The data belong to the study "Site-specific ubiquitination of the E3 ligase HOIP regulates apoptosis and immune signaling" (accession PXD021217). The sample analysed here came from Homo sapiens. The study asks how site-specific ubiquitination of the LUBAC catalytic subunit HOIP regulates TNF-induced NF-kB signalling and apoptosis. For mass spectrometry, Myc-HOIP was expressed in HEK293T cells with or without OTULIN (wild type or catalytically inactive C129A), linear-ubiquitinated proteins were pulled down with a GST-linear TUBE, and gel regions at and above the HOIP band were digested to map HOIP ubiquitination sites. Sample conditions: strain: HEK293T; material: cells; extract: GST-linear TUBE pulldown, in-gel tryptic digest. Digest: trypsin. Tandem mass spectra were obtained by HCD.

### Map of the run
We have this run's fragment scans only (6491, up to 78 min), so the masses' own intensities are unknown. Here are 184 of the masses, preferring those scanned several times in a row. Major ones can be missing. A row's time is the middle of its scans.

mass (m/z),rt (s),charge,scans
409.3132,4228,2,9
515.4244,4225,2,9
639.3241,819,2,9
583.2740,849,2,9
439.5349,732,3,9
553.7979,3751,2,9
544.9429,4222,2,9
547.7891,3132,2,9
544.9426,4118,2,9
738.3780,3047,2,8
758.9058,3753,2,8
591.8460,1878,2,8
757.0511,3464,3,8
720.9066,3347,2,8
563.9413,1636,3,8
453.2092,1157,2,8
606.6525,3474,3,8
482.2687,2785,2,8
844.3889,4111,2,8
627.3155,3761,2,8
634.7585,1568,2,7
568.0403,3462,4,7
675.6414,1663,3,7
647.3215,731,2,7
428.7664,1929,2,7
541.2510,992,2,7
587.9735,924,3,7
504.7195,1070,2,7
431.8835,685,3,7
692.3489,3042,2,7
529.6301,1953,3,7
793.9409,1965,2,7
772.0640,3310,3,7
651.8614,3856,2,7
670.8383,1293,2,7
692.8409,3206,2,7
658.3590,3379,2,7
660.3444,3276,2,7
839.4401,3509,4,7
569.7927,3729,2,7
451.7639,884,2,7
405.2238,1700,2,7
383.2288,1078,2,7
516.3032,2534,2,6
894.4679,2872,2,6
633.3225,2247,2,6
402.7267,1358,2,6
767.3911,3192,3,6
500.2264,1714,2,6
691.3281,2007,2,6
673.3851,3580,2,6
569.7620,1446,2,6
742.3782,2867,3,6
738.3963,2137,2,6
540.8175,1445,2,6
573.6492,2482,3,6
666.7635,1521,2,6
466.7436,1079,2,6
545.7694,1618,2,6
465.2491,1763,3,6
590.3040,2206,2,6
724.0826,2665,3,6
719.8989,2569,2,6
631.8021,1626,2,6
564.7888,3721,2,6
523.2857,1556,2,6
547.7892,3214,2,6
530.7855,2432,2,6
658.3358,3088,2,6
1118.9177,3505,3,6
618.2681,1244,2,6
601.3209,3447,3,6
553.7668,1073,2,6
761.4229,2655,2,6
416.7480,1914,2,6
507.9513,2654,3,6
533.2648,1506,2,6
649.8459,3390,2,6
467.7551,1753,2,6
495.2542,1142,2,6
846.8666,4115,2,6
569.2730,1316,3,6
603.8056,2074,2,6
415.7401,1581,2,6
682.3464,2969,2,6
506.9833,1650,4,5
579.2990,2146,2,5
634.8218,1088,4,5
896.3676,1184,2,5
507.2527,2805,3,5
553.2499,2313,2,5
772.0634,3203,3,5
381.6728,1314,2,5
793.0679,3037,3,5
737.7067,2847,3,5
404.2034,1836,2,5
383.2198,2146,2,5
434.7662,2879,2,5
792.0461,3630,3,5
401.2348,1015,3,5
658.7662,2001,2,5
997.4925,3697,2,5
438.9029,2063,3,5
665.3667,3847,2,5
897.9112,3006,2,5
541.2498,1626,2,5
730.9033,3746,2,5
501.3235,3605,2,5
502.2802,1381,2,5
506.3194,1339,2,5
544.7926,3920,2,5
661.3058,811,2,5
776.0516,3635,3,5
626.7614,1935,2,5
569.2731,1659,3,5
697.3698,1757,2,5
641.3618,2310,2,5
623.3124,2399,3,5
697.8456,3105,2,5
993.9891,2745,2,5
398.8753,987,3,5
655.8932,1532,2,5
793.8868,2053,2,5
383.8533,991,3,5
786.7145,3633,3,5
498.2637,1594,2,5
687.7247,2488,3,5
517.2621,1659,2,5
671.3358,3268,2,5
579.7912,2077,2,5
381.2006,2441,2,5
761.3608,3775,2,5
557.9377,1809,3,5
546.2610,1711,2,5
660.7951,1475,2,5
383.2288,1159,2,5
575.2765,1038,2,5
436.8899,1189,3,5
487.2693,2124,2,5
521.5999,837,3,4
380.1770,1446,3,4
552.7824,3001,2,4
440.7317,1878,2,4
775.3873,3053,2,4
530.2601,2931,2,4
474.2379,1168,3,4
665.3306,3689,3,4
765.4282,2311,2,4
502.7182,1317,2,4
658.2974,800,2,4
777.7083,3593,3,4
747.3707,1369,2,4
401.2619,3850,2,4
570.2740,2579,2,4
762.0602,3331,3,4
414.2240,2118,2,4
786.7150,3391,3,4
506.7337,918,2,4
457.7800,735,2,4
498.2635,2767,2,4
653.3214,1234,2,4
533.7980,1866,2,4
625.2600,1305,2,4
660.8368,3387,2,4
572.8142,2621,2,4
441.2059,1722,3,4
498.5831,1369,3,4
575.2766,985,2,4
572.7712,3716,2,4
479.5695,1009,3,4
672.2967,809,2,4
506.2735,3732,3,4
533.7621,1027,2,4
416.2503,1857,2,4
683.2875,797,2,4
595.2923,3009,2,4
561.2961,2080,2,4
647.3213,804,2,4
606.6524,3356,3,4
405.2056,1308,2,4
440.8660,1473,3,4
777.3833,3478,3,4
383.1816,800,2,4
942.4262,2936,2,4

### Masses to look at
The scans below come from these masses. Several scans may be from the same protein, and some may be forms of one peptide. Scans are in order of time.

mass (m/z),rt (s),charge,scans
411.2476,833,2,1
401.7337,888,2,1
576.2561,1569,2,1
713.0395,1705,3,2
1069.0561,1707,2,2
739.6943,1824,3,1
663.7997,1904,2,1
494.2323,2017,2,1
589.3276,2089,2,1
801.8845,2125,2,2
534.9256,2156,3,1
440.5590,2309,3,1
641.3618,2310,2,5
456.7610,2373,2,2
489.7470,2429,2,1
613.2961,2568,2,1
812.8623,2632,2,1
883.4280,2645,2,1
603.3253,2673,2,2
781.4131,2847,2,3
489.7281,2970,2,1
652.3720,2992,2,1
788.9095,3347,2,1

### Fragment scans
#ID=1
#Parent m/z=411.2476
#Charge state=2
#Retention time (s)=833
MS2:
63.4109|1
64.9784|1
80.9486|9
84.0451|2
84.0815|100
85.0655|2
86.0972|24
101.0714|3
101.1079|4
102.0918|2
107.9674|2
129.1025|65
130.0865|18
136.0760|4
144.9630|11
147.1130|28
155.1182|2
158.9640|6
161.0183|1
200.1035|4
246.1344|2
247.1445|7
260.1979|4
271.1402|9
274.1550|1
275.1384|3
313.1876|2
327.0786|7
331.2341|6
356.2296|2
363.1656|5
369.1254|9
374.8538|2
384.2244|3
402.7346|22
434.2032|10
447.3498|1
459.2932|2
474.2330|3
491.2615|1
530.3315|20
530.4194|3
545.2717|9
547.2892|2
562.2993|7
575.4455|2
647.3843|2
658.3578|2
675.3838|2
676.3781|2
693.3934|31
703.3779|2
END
Match: KYAQAIK (99%)
Assignments:
84.0451,imm(Q-NH3)
84.0815,imm(K-NH3)
86.0972,imm(L/I)
101.0714,imm(Q)
101.1079,a1
129.1025,y1-H2O
130.0865,y1-NH3
136.0760,imm(Y)
147.1130,y1
200.1035,int. AQ
246.1344,b4 2+
260.1979,y2
271.1402,int. AQA
274.1550,b2-H2O
275.1384,b2-NH3
313.1876,int. QAI
331.2341,y3
363.1656,int. YAQ
384.2244,int. AQAI
402.7346,precursor-NH3 2+
434.2032,int. YAQA
459.2932,y4
474.2330,b4-NH3
491.2615,b4
530.3315,y5
545.2717,b5-NH3
562.2993,b5
647.3843,a6
658.3578,b6-NH3
675.3838,b6
693.3934,y6

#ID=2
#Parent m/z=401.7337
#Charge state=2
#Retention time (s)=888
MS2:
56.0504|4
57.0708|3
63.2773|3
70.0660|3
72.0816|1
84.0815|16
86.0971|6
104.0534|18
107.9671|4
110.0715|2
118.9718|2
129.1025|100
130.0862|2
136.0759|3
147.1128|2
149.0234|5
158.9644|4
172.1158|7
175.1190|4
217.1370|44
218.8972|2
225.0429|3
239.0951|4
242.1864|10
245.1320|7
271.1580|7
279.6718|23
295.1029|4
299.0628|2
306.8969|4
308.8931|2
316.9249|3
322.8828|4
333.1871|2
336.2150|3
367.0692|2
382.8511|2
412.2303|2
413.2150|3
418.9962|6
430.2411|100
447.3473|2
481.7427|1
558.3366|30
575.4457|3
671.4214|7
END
Match: MLKPTGR (99%)
Assignments:
70.0660,imm(P)
84.0815,imm(K-NH3)
86.0971,imm(L/I)
104.0534,imm(M)
175.1190,y1
217.1370,a2
242.1864,int. LK
245.1320,b2
271.1580,y5-NH3 2+
279.6718,y5 2+
333.1871,y3
336.2150,y6 2+
412.2303,y4-H2O
413.2150,y4-NH3
430.2411,y4
558.3366,y5
671.4214,y6

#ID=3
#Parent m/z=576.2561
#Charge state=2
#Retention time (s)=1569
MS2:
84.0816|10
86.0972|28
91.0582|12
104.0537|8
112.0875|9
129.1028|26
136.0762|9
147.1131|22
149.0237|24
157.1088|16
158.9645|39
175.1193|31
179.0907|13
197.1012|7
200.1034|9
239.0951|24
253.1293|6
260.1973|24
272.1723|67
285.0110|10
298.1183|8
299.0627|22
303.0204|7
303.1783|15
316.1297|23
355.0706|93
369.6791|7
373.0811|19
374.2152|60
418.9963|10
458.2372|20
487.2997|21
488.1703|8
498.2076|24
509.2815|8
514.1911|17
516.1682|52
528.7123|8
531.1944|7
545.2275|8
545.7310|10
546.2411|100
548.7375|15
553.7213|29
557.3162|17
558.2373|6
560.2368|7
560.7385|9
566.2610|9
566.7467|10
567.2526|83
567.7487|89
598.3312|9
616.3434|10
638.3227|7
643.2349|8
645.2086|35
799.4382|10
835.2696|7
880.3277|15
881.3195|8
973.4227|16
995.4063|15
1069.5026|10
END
Match: no reliable match

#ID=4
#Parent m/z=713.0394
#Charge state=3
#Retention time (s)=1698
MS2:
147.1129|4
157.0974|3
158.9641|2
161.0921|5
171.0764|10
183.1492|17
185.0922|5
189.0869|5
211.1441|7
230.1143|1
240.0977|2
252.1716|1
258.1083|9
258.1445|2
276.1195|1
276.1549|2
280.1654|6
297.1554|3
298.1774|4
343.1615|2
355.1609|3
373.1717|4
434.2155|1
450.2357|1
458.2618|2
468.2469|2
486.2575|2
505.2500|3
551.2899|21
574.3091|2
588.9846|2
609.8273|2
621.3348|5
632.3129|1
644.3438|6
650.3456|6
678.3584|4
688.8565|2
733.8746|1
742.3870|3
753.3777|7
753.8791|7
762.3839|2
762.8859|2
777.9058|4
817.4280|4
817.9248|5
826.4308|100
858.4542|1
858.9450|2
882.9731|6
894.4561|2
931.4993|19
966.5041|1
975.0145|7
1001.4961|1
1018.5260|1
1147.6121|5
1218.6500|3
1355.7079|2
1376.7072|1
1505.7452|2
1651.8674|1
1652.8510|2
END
Match: TSSPIPAQHAPRPYASSLEK (99%)
Assignments:
147.1129,y1
157.0974,int. SP-CO
161.0921,a2
171.0764,b2-H2O
183.1492,int. PI-CO
185.0922,int. SP
189.0869,b2
211.1441,int. PI
258.1083,b3-H2O
258.1445,y2-H2O
276.1195,b3
276.1549,y2
280.1654,int. SPI-H2O
297.1554,int. PAQ
298.1774,int. SPI
355.1609,b4-H2O
373.1717,b4
434.2155,int. PAQH
458.2618,y4-H2O
468.2469,b5-H2O
486.2575,b5
505.2500,int. PAQHA
574.3091,y10 2+
609.8273,y11 2+
621.3348,y17 3+
650.3456,y18 3+
678.3584,y12 2+
733.8746,y13-NH3 2+
742.3870,y13 2+
777.9058,y14 2+
817.4280,y15-H2O 2+
817.9248,y15-NH3 2+
826.4308,y15 2+
882.9731,y16 2+
894.4561,y8
966.5041,y18-NH3 2+
975.0145,y18 2+
1018.5260,y19 2+
1147.6121,y10
1218.6500,y11
1355.7079,y12
1651.8674,y15

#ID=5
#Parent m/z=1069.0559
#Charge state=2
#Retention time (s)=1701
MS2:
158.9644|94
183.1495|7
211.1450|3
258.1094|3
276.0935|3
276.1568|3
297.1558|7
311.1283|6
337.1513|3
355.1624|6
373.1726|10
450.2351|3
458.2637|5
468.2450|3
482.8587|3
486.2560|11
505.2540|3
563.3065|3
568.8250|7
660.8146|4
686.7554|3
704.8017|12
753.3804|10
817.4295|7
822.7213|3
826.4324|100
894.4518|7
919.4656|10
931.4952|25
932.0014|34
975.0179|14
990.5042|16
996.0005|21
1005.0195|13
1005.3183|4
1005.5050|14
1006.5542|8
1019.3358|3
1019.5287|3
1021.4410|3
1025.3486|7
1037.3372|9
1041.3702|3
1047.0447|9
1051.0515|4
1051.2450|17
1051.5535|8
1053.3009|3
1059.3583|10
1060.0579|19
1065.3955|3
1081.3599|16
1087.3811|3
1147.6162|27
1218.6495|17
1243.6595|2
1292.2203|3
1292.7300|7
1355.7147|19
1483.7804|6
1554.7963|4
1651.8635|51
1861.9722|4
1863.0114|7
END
Same neutral mass as scan 4, at another charge and at about the same time. Shared peaks include scan 4's y2, y8, y10, y11, y12, y15, y15 2+ and y18 2+.
Match: TSSPIPAQHAPRPYASSLEK (99%)
Assignments:
183.1495,int. PI-CO
211.1450,int. PI
258.1094,b3-H2O
276.1568,y2
297.1558,int. PAQ
355.1624,b4-H2O
373.1726,b4
458.2637,y4-H2O
468.2450,b5-H2O
486.2560,b5
505.2540,int. PAQHA
563.3065,y5
817.4295,y15-H2O 2+
826.4324,y15 2+
894.4518,y8
919.4656,b9
931.4952,b18 2+
932.0014,b18 2+ isotope
975.0179,y18 2+
990.5042,b10
996.0005,b19 2+
1060.0579,precursor-H2O 2+
1147.6162,y10
1218.6495,y11
1243.6595,b12
1355.7147,y12
1483.7804,y13
1554.7963,y14
1651.8635,y15
1861.9722,b18

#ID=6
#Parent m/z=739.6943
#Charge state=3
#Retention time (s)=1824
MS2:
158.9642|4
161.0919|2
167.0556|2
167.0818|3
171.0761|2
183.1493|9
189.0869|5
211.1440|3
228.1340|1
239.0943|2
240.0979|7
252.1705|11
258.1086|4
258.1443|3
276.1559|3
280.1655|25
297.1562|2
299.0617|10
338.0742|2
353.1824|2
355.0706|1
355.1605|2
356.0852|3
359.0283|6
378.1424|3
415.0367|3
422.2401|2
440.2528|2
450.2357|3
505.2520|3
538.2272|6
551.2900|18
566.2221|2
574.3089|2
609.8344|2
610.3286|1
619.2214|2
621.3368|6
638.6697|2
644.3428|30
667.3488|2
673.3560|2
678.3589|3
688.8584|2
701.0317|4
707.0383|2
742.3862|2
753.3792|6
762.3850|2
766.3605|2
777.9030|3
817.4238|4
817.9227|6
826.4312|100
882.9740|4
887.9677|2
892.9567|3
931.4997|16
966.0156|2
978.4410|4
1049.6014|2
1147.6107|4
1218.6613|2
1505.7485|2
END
Compared with scan 5, the neutral mass is about 79.96 Da heavier. The peaks in common include that scan's y2, y10 and y15 2+. Moved by the same mass: that scan's b5 to 566.2221.
Match: TSS[Phospho]PIPAQHAPRPYASSLEK (98%)
Assignments:
161.0919,a2
171.0761,b2-H2O
183.1493,int. PI-CO
189.0869,b2
211.1440,int. PI
258.1086,b3-H3PO4
258.1443,y2-H2O
276.1559,y2
297.1562,int. PAQ
338.0742,b3-H2O
355.1605,b4-H3PO4
356.0852,b3
378.1424,int. S[Phospho]PI
505.2520,int. PAQHA
538.2272,a5
566.2221,b5
574.3089,y10 2+
621.3368,y17 3+
678.3589,y12 2+
707.0383,precursor-H3PO4 3+
742.3862,y13 2+
777.9030,y14 2+
817.4238,y15-H2O 2+
817.9227,y15-NH3 2+
826.4312,y15 2+
882.9740,y16 2+
931.4997,y17 2+
966.0156,y18-H3PO4 2+
1147.6107,y10

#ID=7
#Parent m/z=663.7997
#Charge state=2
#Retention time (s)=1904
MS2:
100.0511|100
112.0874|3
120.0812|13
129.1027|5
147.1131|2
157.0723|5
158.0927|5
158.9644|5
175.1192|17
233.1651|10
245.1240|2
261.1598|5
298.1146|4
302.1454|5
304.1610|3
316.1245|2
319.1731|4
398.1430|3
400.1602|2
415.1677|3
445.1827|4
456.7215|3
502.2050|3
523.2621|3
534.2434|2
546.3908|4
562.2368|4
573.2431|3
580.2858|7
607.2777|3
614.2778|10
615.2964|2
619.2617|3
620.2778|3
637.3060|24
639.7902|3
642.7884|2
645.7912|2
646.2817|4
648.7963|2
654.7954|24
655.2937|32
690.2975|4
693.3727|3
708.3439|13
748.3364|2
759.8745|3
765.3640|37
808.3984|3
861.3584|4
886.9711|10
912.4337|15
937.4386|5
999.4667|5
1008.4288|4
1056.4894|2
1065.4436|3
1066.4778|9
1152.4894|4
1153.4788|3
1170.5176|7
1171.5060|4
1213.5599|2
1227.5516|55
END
Match: unidentified

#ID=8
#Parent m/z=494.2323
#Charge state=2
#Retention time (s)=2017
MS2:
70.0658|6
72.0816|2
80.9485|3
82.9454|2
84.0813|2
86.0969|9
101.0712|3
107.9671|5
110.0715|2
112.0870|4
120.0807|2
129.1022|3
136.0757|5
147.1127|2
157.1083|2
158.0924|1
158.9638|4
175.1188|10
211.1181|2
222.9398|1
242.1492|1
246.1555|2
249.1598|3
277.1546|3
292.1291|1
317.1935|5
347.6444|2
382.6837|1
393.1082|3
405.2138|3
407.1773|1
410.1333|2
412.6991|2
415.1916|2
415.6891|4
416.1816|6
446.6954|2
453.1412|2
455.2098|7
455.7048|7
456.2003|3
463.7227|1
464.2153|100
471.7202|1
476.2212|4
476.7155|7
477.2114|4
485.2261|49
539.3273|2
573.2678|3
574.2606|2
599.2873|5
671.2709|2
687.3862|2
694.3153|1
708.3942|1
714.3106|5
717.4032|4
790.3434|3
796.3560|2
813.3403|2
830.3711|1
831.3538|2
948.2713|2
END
Match: YLQLDAAR + a calcium ion in place of two protons (+37.947 Da) (site open) (70%)
Assignments:
86.0969,imm(L/I)
101.0712,imm(Q)
112.0870,imm(R-NH3)
136.0757,imm(Y)
157.1083,y1-H2O
158.0924,y1-NH3
175.1188,y1
246.1555,y2
249.1598,a2
277.1546,b2
292.1291,y5 2+
317.1935,y3
347.6444,y6-NH3 2+
405.2138,b3
412.6991,y7 2+
453.1412,y4-NH3
485.2261,precursor-H2O 2+
671.2709,b5
813.3403,b7

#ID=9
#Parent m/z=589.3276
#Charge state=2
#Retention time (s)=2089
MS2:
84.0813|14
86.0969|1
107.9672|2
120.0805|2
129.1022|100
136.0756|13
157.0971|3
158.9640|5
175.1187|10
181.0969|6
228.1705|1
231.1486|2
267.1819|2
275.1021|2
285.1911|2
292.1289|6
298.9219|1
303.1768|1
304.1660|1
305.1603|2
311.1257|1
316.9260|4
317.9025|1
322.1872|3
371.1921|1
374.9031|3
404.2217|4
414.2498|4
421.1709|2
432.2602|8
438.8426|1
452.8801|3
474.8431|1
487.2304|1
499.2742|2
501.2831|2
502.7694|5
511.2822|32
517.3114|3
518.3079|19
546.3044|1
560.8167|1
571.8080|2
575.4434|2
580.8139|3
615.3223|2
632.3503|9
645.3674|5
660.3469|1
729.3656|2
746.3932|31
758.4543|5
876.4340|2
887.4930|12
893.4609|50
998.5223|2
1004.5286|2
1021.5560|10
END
Match: GVKFNNPVFR (99%)
Assignments:
84.0813,imm(K-NH3)
120.0805,imm(F)
129.1022,a2
157.0971,b2
175.1187,y1
228.1705,int. VK
267.1819,b3-H2O
285.1911,b3
305.1603,y2-NH3
322.1872,y2
414.2498,b4-H2O
432.2602,b4
501.2831,y4-NH3
502.7694,y8-NH3 2+
511.2822,y8 2+
518.3079,y4
546.3044,b5
560.8167,y9 2+
580.8139,precursor-NH3 2+
615.3223,y5-NH3
632.3503,y5
660.3469,b6
729.3656,y6-NH3
746.3932,y6
876.4340,y7-NH3
893.4609,y7
1004.5286,y8-NH3
1021.5560,y8

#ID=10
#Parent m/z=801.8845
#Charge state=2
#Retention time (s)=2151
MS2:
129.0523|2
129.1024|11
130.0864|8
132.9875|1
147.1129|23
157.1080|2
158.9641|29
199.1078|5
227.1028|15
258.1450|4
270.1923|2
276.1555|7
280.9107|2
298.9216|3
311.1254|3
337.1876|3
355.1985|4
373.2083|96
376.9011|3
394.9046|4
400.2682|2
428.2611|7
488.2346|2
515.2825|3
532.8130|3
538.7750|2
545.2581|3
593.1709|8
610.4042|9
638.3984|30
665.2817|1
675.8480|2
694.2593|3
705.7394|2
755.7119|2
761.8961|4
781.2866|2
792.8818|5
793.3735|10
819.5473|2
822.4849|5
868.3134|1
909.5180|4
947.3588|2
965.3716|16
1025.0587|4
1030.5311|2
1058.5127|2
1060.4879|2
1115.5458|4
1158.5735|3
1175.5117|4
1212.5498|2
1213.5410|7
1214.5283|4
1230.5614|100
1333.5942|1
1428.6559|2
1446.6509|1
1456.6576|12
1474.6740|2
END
Match: RLSAPLPSSC[+45.9877]GDPEK (90%)
Assignments:
129.1024,y1-H2O
130.0864,y1-NH3
147.1129,y1
199.1078,int. PE-CO
227.1028,int. PE
258.1450,y2-H2O
270.1923,b2
276.1555,y2
355.1985,y3-H2O
373.2083,y3
400.2682,a4
428.2611,b4
488.2346,y4
545.2581,y5
593.1709,int. PSSC[+45.9877]GD
610.4042,a6
638.3984,b6
694.2593,y6
781.2866,y7
792.8818,precursor-H2O 2+
793.3735,precursor-NH3 2+
822.4849,b8
868.3134,y8
909.5180,b9
947.3588,y9-H2O
965.3716,y9
1058.5127,b10
1175.5117,y11
1212.5498,b12-H2O
1213.5410,b12-NH3
1230.5614,b12
1428.6559,y14-H2O
1446.6509,y14
1456.6576,b14

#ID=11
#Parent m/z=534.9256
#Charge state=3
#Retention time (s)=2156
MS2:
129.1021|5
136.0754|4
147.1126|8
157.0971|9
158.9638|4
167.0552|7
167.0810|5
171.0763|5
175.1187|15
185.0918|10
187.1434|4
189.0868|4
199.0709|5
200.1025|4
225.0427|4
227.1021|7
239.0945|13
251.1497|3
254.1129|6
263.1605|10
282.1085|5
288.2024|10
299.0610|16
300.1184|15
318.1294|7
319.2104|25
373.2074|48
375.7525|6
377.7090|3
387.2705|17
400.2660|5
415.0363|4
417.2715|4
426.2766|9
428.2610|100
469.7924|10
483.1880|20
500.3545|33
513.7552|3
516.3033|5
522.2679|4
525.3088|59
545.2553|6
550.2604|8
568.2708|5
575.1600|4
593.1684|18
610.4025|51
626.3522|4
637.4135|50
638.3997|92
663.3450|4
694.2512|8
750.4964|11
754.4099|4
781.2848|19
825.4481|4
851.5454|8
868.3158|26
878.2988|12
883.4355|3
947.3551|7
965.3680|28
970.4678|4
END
Same neutral mass as scan 10, at another charge and at about the same time. Recurring here: scan 10's b6, y1, y3, y5, y6, y7, y8 and y9.
Match: RLSAPLPSSC[+45.9877]GDPEK (90%)
Assignments:
129.1021,y1-H2O
147.1126,y1
157.0971,int. PS-CO
167.0810,int. PS-H2O
185.0918,int. PS
227.1021,int. PE
263.1605,b5 2+
373.2074,y3
400.2660,a4
428.2610,b4
483.1880,y9 2+
525.3088,b5
545.2553,y5
593.1684,int. PSSC[+45.9877]GD
610.4025,a6
638.3997,b6
694.2512,y6
781.2848,y7
868.3158,y8
947.3551,y9-H2O
965.3680,y9

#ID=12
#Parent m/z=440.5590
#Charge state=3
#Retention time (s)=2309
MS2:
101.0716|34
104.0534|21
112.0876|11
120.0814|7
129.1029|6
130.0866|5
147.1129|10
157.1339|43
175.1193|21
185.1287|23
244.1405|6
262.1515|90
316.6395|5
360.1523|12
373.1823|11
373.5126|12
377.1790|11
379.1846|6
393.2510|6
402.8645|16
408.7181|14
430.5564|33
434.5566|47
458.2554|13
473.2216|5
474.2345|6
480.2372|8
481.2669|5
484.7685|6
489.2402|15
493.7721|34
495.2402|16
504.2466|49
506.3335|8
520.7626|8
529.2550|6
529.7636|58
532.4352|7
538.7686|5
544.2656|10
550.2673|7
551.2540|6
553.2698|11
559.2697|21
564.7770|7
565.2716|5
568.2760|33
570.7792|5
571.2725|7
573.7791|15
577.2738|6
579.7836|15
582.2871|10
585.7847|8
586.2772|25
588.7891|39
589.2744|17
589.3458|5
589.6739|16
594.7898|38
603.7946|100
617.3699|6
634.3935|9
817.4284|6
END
Match: LAQPPSLVVDSR with a calcium ion in place of two protons (+37.947 Da); the site is not settled (35%)
Assignments:
101.0716,imm(Q)
112.0876,imm(R-NH3)
157.1339,a2
175.1193,y1
185.1287,b2
244.1405,y2-H2O
262.1515,y2
379.1846,y10 3+
402.8645,y11 3+
434.5566,precursor-H2O 3+
495.2402,y9-H2O 2+
504.2466,y9 2+
559.2697,y10-H2O 2+
568.2760,y10 2+
594.7898,y11-H2O 2+
603.7946,y11 2+

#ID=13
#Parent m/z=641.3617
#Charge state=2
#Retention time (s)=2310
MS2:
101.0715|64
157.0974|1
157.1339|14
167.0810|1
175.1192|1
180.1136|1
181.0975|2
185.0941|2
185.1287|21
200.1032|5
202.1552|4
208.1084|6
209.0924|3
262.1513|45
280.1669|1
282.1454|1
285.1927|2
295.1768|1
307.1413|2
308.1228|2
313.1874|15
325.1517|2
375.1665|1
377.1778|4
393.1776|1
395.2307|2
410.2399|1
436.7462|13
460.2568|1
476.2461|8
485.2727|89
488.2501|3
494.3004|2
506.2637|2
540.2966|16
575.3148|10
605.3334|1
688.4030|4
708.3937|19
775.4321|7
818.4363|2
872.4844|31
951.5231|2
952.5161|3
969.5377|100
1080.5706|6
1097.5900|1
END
Match: LAQPPSLVVDSR (99%)
Assignments:
101.0715,imm(Q)
157.0974,int. PS-CO
157.1339,a2
167.0810,int. PS-H2O
175.1192,y1
185.0941,int. PS
185.1287,b2
200.1032,int. AQ
262.1513,y2
282.1454,int. PPS
285.1927,a3
295.1768,b3-H2O
313.1874,b3
377.1778,y3
395.2307,int. PPSL
410.2399,b4
436.7462,y8 2+
476.2461,y4
485.2727,y9 2+
494.3004,int. PPSLV
540.2966,y10-H2O 2+
575.3148,y5
688.4030,y6
775.4321,y7
872.4844,y8
951.5231,y9-H2O
952.5161,y9-NH3
969.5377,y9
1080.5706,y10-NH3
1097.5900,y10

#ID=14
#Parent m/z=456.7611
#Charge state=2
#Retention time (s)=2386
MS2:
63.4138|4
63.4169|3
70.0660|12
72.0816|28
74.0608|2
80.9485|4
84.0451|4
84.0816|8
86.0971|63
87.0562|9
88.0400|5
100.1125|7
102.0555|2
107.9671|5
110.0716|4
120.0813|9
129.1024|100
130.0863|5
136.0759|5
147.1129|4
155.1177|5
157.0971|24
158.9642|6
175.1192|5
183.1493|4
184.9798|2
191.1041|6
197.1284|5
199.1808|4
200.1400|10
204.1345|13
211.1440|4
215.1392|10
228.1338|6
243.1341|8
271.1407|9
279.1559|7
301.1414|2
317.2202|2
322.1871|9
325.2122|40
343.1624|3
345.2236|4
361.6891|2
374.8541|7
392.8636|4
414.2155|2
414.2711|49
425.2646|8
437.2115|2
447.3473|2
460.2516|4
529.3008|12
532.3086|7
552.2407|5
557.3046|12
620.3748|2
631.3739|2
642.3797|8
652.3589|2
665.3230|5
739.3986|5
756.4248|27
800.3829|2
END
Match: GVNLDPLGK (99%)
Assignments:
70.0660,imm(P)
72.0816,imm(V)
84.0816,imm(K-NH3)
86.0971,imm(L/I)
87.0562,imm(N)
88.0400,imm(D)
129.1024,a2
130.0863,y1-NH3
147.1129,y1
157.0971,b2
183.1493,int. PL-CO
200.1400,int. NL-CO
204.1345,y2
211.1440,int. PL
228.1338,int. NL
271.1407,b3
317.2202,y3
343.1624,int. NLD
414.2711,y4
529.3008,y5
642.3797,y6
739.3986,y7-NH3
756.4248,y7

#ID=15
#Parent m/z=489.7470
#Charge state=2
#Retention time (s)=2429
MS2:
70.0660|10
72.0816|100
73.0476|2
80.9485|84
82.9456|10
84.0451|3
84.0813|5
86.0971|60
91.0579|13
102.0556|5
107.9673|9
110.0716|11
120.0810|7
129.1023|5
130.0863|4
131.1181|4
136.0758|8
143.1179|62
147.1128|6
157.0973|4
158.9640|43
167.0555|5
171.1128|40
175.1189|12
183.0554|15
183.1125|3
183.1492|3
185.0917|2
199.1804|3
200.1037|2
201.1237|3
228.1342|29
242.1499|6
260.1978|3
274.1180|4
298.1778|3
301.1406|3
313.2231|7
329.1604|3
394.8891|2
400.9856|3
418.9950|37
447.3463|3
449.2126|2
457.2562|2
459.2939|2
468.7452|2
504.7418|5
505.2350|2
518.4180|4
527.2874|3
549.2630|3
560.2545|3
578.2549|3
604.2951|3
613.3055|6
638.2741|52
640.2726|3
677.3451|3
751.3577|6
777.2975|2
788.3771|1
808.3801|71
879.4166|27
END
Match: VAGLC[+45.9877]SNIR (90%)
Assignments:
72.0816,imm(V)
86.0971,imm(L/I)
143.1179,a2
171.1128,b2
175.1189,y1
228.1342,b3
242.1499,int. AGL
638.2741,y5
751.3577,y6
808.3801,y7
879.4166,y8

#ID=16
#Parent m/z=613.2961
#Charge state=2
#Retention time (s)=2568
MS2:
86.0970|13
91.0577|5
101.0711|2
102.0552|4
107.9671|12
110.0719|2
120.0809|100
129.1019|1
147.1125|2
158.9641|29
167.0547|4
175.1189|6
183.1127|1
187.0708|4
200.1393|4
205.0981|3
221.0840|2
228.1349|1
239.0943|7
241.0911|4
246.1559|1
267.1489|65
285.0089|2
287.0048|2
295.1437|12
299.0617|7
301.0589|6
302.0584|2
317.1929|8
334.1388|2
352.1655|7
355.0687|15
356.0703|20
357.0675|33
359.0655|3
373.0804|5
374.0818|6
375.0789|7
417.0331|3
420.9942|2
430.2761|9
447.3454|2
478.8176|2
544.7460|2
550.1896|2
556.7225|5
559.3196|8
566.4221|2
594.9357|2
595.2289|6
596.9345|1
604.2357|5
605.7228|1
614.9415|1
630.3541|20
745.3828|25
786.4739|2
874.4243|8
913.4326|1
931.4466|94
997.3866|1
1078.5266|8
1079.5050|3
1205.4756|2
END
Match: FFGEDAEIAAR (99%)
Assignments:
86.0970,imm(L/I)
102.0552,imm(E)
120.0809,imm(F)
175.1189,y1
187.0708,int. GE
205.0981,int. FG
246.1559,y2
267.1489,a2
295.1437,b2
317.1929,y3
334.1388,int. FGE
352.1655,b3
430.2761,y4
559.3196,y5
630.3541,y6
745.3828,y7
874.4243,y8
913.4326,y9-H2O
931.4466,y9

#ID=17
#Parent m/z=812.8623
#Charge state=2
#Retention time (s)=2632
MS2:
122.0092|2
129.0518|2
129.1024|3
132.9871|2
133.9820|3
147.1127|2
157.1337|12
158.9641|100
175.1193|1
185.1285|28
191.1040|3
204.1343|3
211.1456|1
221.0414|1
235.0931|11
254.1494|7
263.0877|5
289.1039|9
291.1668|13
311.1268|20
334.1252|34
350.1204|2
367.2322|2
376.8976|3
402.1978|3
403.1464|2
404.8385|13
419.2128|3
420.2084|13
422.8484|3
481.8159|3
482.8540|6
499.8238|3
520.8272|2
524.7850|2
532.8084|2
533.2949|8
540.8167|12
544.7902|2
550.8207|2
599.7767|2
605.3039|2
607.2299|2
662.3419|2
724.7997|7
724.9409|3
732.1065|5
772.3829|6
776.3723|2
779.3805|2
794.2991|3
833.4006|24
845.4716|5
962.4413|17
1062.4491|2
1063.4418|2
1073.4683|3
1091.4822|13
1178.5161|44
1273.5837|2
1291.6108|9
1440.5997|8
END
Match: LAC[+45.9877]LSEEGNEIESGK (90%)
Assignments:
129.1024,y1-H2O
147.1127,y1
157.1337,a2
185.1285,b2
204.1343,y2
221.0414,int. AC[+45.9877]
235.0931,int. C[+45.9877]L-CO
263.0877,int. C[+45.9877]L
291.1668,y3
334.1252,b3
350.1204,int. C[+45.9877]LS
402.1978,y4-H2O
403.1464,int. SEEG
420.2084,y4
533.2949,y5
662.3419,y6
776.3723,y7
833.4006,y8
962.4413,y9
1073.4683,y10-H2O
1091.4822,y10
1178.5161,y11
1273.5837,y12-H2O
1291.6108,y12
1440.5997,y13

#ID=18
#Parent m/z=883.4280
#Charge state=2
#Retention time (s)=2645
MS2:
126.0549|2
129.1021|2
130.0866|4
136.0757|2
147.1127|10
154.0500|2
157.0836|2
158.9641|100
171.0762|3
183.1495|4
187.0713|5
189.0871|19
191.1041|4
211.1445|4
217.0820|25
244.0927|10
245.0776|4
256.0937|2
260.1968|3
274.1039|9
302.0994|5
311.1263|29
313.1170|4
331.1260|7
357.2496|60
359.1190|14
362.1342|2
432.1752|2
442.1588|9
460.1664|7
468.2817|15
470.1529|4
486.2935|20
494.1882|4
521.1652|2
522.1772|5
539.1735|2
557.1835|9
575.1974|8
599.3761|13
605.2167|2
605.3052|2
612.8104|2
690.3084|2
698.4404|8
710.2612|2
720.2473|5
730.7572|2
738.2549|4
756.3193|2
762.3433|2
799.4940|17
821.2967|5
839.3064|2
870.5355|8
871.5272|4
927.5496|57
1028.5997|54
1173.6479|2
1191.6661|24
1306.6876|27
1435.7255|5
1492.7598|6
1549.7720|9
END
Match: SEGGEDYTGATVIEPLK (99%)
Assignments:
129.1021,y1-H2O
130.0866,y1-NH3
136.0757,imm(Y)
147.1127,y1
183.1495,int. PL-CO
187.0713,int. EG
189.0871,a2
211.1445,int. PL
217.0820,b2
244.0927,int. EGG
245.0776,int. ED
256.0937,b3-H2O
260.1968,y2
274.1039,b3
302.0994,int. GED
313.1170,b4-H2O
331.1260,b4
357.2496,y3
359.1190,int. GGED
432.1752,a5
442.1588,b5-H2O
460.1664,b5
468.2817,y4-H2O
486.2935,y4
557.1835,b6-H2O
575.1974,b6
599.3761,y5
698.4404,y6
710.2612,a7
720.2473,b7-H2O
738.2549,b7
799.4940,y7
821.2967,b8-H2O
839.3064,b8
870.5355,y8
927.5496,y9
1028.5997,y10
1173.6479,y11-H2O
1191.6661,y11
1306.6876,y12
1435.7255,y13
1492.7598,y14
1549.7720,y15

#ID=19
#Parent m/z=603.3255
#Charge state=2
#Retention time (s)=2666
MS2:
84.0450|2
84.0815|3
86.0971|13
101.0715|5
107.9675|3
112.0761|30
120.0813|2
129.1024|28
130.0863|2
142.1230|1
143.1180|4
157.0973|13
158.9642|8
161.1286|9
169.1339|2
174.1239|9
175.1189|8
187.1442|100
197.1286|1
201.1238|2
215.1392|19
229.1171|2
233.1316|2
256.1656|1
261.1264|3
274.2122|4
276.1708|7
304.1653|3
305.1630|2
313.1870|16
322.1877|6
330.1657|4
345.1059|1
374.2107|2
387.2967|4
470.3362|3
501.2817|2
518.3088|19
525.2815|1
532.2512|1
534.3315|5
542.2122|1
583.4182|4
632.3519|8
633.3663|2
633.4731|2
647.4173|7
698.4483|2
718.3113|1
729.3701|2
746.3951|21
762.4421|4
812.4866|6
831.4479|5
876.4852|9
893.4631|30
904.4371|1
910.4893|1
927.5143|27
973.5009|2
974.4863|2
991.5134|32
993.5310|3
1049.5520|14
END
Compared with scan 9, the neutral mass is about 28.00 Da heavier. The peaks in common include scan 9's b2, y1, y2, y4, y5, y6 and y7. Moved by the same mass, divided by the ion's charge: that scan's b3 to 313.1870, y8 to 1049.5520, y8 2+ to 525.2815.
Match: GVK[Formyl]FNNPVFR (90%)
Assignments:
120.0813,imm(F)
129.1024,a2
157.0973,b2
175.1189,y1
305.1630,y2-NH3
313.1870,b3
322.1877,y2
501.2817,y4-NH3
518.3088,y4
525.2815,y8 2+
532.2512,int. K[Formyl]FNN
632.3519,y5
729.3701,y6-NH3
746.3951,y6
893.4631,y7
1049.5520,y8

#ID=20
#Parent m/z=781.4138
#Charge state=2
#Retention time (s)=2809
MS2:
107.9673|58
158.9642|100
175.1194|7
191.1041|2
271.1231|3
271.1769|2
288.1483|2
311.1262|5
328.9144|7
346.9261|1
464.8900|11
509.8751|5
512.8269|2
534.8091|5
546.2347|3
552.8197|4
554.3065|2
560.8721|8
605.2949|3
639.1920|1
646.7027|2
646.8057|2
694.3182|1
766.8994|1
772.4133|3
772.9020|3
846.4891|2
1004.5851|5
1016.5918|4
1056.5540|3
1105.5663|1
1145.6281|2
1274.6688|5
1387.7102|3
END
Match: MREEGLQLVSMIR (99%)
Assignments:
175.1194,y1
271.1231,b2-NH3
271.1769,y2-NH3
288.1483,b2
546.2347,b4
772.4133,precursor-H2O 2+
772.9020,precursor-NH3 2+
846.4891,y7
1016.5918,y9
1056.5540,b9
1145.6281,y10
1274.6688,y11
1387.7102,b12

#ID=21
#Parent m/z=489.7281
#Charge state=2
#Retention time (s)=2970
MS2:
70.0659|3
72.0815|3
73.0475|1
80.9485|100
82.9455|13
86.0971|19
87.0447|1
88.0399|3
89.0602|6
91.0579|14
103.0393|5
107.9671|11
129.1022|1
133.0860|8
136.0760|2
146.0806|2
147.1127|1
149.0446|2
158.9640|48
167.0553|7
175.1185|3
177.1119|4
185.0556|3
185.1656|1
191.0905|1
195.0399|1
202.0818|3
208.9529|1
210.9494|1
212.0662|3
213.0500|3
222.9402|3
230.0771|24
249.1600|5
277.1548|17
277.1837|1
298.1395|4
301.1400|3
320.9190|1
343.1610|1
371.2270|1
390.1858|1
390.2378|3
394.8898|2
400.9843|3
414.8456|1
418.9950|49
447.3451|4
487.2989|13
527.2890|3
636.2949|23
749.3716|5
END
Match: DNIC[+45.9877]GALAR (90%)
Assignments:
86.0971,imm(L/I)
88.0399,a1
175.1185,y1
202.0818,a2
212.0662,b2-H2O
213.0500,b2-NH3
230.0771,b2
343.1610,b3
487.2989,y5
636.2949,y6
749.3716,y7

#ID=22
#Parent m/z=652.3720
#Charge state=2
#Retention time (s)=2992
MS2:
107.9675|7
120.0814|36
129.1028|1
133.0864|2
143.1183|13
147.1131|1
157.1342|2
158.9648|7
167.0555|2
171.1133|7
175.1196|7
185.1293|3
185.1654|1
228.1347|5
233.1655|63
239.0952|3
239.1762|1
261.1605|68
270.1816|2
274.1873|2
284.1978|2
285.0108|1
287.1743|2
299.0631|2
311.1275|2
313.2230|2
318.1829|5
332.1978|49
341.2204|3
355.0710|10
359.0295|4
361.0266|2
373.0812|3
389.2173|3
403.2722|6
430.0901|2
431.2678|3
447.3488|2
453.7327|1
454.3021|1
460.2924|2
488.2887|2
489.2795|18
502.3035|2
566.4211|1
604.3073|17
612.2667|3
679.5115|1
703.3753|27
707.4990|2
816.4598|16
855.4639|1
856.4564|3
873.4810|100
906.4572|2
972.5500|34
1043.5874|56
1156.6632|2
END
Match: FLAVGLVDNTVR (99%)
Assignments:
120.0814,imm(F)
143.1183,int. AV-CO
157.1342,int. LA-CO
171.1133,int. AV
175.1196,y1
185.1293,int. LA
228.1347,int. AVG
233.1655,a2
261.1605,b2
270.1816,int. VGL
274.1873,y2
284.1978,int. LAV
332.1978,b3
341.2204,int. LAVG
403.2722,a4
431.2678,b4
460.2924,a5
488.2887,b5
489.2795,y4
604.3073,y5
703.3753,y6
816.4598,y7
855.4639,y8-H2O
856.4564,y8-NH3
873.4810,y8
972.5500,y9
1043.5874,y10
1156.6632,y11

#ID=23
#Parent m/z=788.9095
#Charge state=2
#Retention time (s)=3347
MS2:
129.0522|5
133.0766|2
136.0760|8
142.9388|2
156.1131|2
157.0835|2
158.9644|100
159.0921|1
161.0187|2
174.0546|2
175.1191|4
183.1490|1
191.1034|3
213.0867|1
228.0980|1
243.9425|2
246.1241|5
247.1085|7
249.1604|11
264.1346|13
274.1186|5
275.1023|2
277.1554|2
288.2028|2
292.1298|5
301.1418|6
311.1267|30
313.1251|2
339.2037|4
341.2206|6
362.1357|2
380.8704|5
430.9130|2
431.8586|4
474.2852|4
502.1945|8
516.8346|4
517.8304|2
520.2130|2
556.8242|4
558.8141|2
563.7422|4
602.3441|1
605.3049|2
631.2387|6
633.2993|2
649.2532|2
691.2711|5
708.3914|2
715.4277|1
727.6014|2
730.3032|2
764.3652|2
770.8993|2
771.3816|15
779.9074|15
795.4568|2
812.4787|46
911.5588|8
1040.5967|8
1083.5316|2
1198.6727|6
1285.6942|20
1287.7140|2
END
Match: QYSGTEVPLQWLR (99%)
Assignments:
136.0760,imm(Y)
159.0921,imm(W)
175.1191,y1
264.1346,a2
274.1186,b2-H2O
275.1023,b2-NH3
288.2028,y2
292.1298,b2
339.2037,int. PLQ
362.1357,b3-NH3
474.2852,y3
520.2130,b5-NH3
602.3441,y4
649.2532,b6-NH3
715.4277,y5
779.9074,precursor-H2O 2+
795.4568,y6-NH3
812.4787,y6
911.5588,y7
1040.5967,y8
1198.6727,y10
1285.6942,y11

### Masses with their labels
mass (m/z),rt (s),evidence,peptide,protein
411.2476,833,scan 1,KYAQAIK,GTF2I
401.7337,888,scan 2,MLKPTGR,DIS3
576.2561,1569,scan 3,no label,-
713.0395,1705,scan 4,TSSPIPAQHAPRPYASSLEK,RNF31
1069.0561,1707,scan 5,TSSPIPAQHAPRPYASSLEK,RNF31
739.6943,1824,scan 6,TSS[Phospho]PIPAQHAPRPYASSLEK,RNF31
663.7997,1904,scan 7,no label,-
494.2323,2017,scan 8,"YLQLDAAR plus a calcium ion in place of two protons (+37.947 Da), site not determined (uncertain)","RNF31, if the peptide is right"
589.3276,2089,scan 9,GVKFNNPVFR,RNF31
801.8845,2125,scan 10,RLSAPLPSSC[+45.9877]GDPEK,RNF31
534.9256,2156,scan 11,RLSAPLPSSC[+45.9877]GDPEK,RNF31
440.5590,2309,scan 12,LAQPPSLVVDSR with a calcium ion in place of two protons (+37.947 Da) (unlocalised) (only a guess),"RNF31, if the peptide is right"
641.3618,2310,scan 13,LAQPPSLVVDSR,RNF31
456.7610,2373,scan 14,GVNLDPLGK,NOP2
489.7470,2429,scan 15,VAGLC[+45.9877]SNIR,POLD1
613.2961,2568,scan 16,FFGEDAEIAAR,MSH3
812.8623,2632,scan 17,LAC[+45.9877]LSEEGNEIESGK,DIS3
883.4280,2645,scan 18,SEGGEDYTGATVIEPLK,POLD1
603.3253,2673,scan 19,GVK[Formyl]FNNPVFR,RNF31
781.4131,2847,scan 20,MREEGLQLVSMIR,RNF31
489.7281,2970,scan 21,DNIC[+45.9877]GALAR,IPO4
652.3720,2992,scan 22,FLAVGLVDNTVR,SF3B3
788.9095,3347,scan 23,QYSGTEVPLQWLR,RNF31

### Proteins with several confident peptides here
- Scans 2 and 17: 2 peptides of Exosome complex exonuclease RRP44 (DIS3, Q9Y2L1). These scans cover residues 211-225 and 338-344 of its 958 residues.
- Scans 4, 5, 6, 9, 10, 11, 13, 19, 20 and 23: 6 peptides of E3 ubiquitin-protein ligase RNF31 (RNF31, Q96EP0). These scans cover residues 97-106, 378-389, 435-454, 464-478, 484-496 and 513-525 of its 1072 residues. Scans 8 and 12 may belong here too.
- Scans 15 and 18: 2 peptides of DNA polymerase delta catalytic subunit (POLD1, P28340). These scans cover residues 424-432 and 575-591 of its 1107 residues.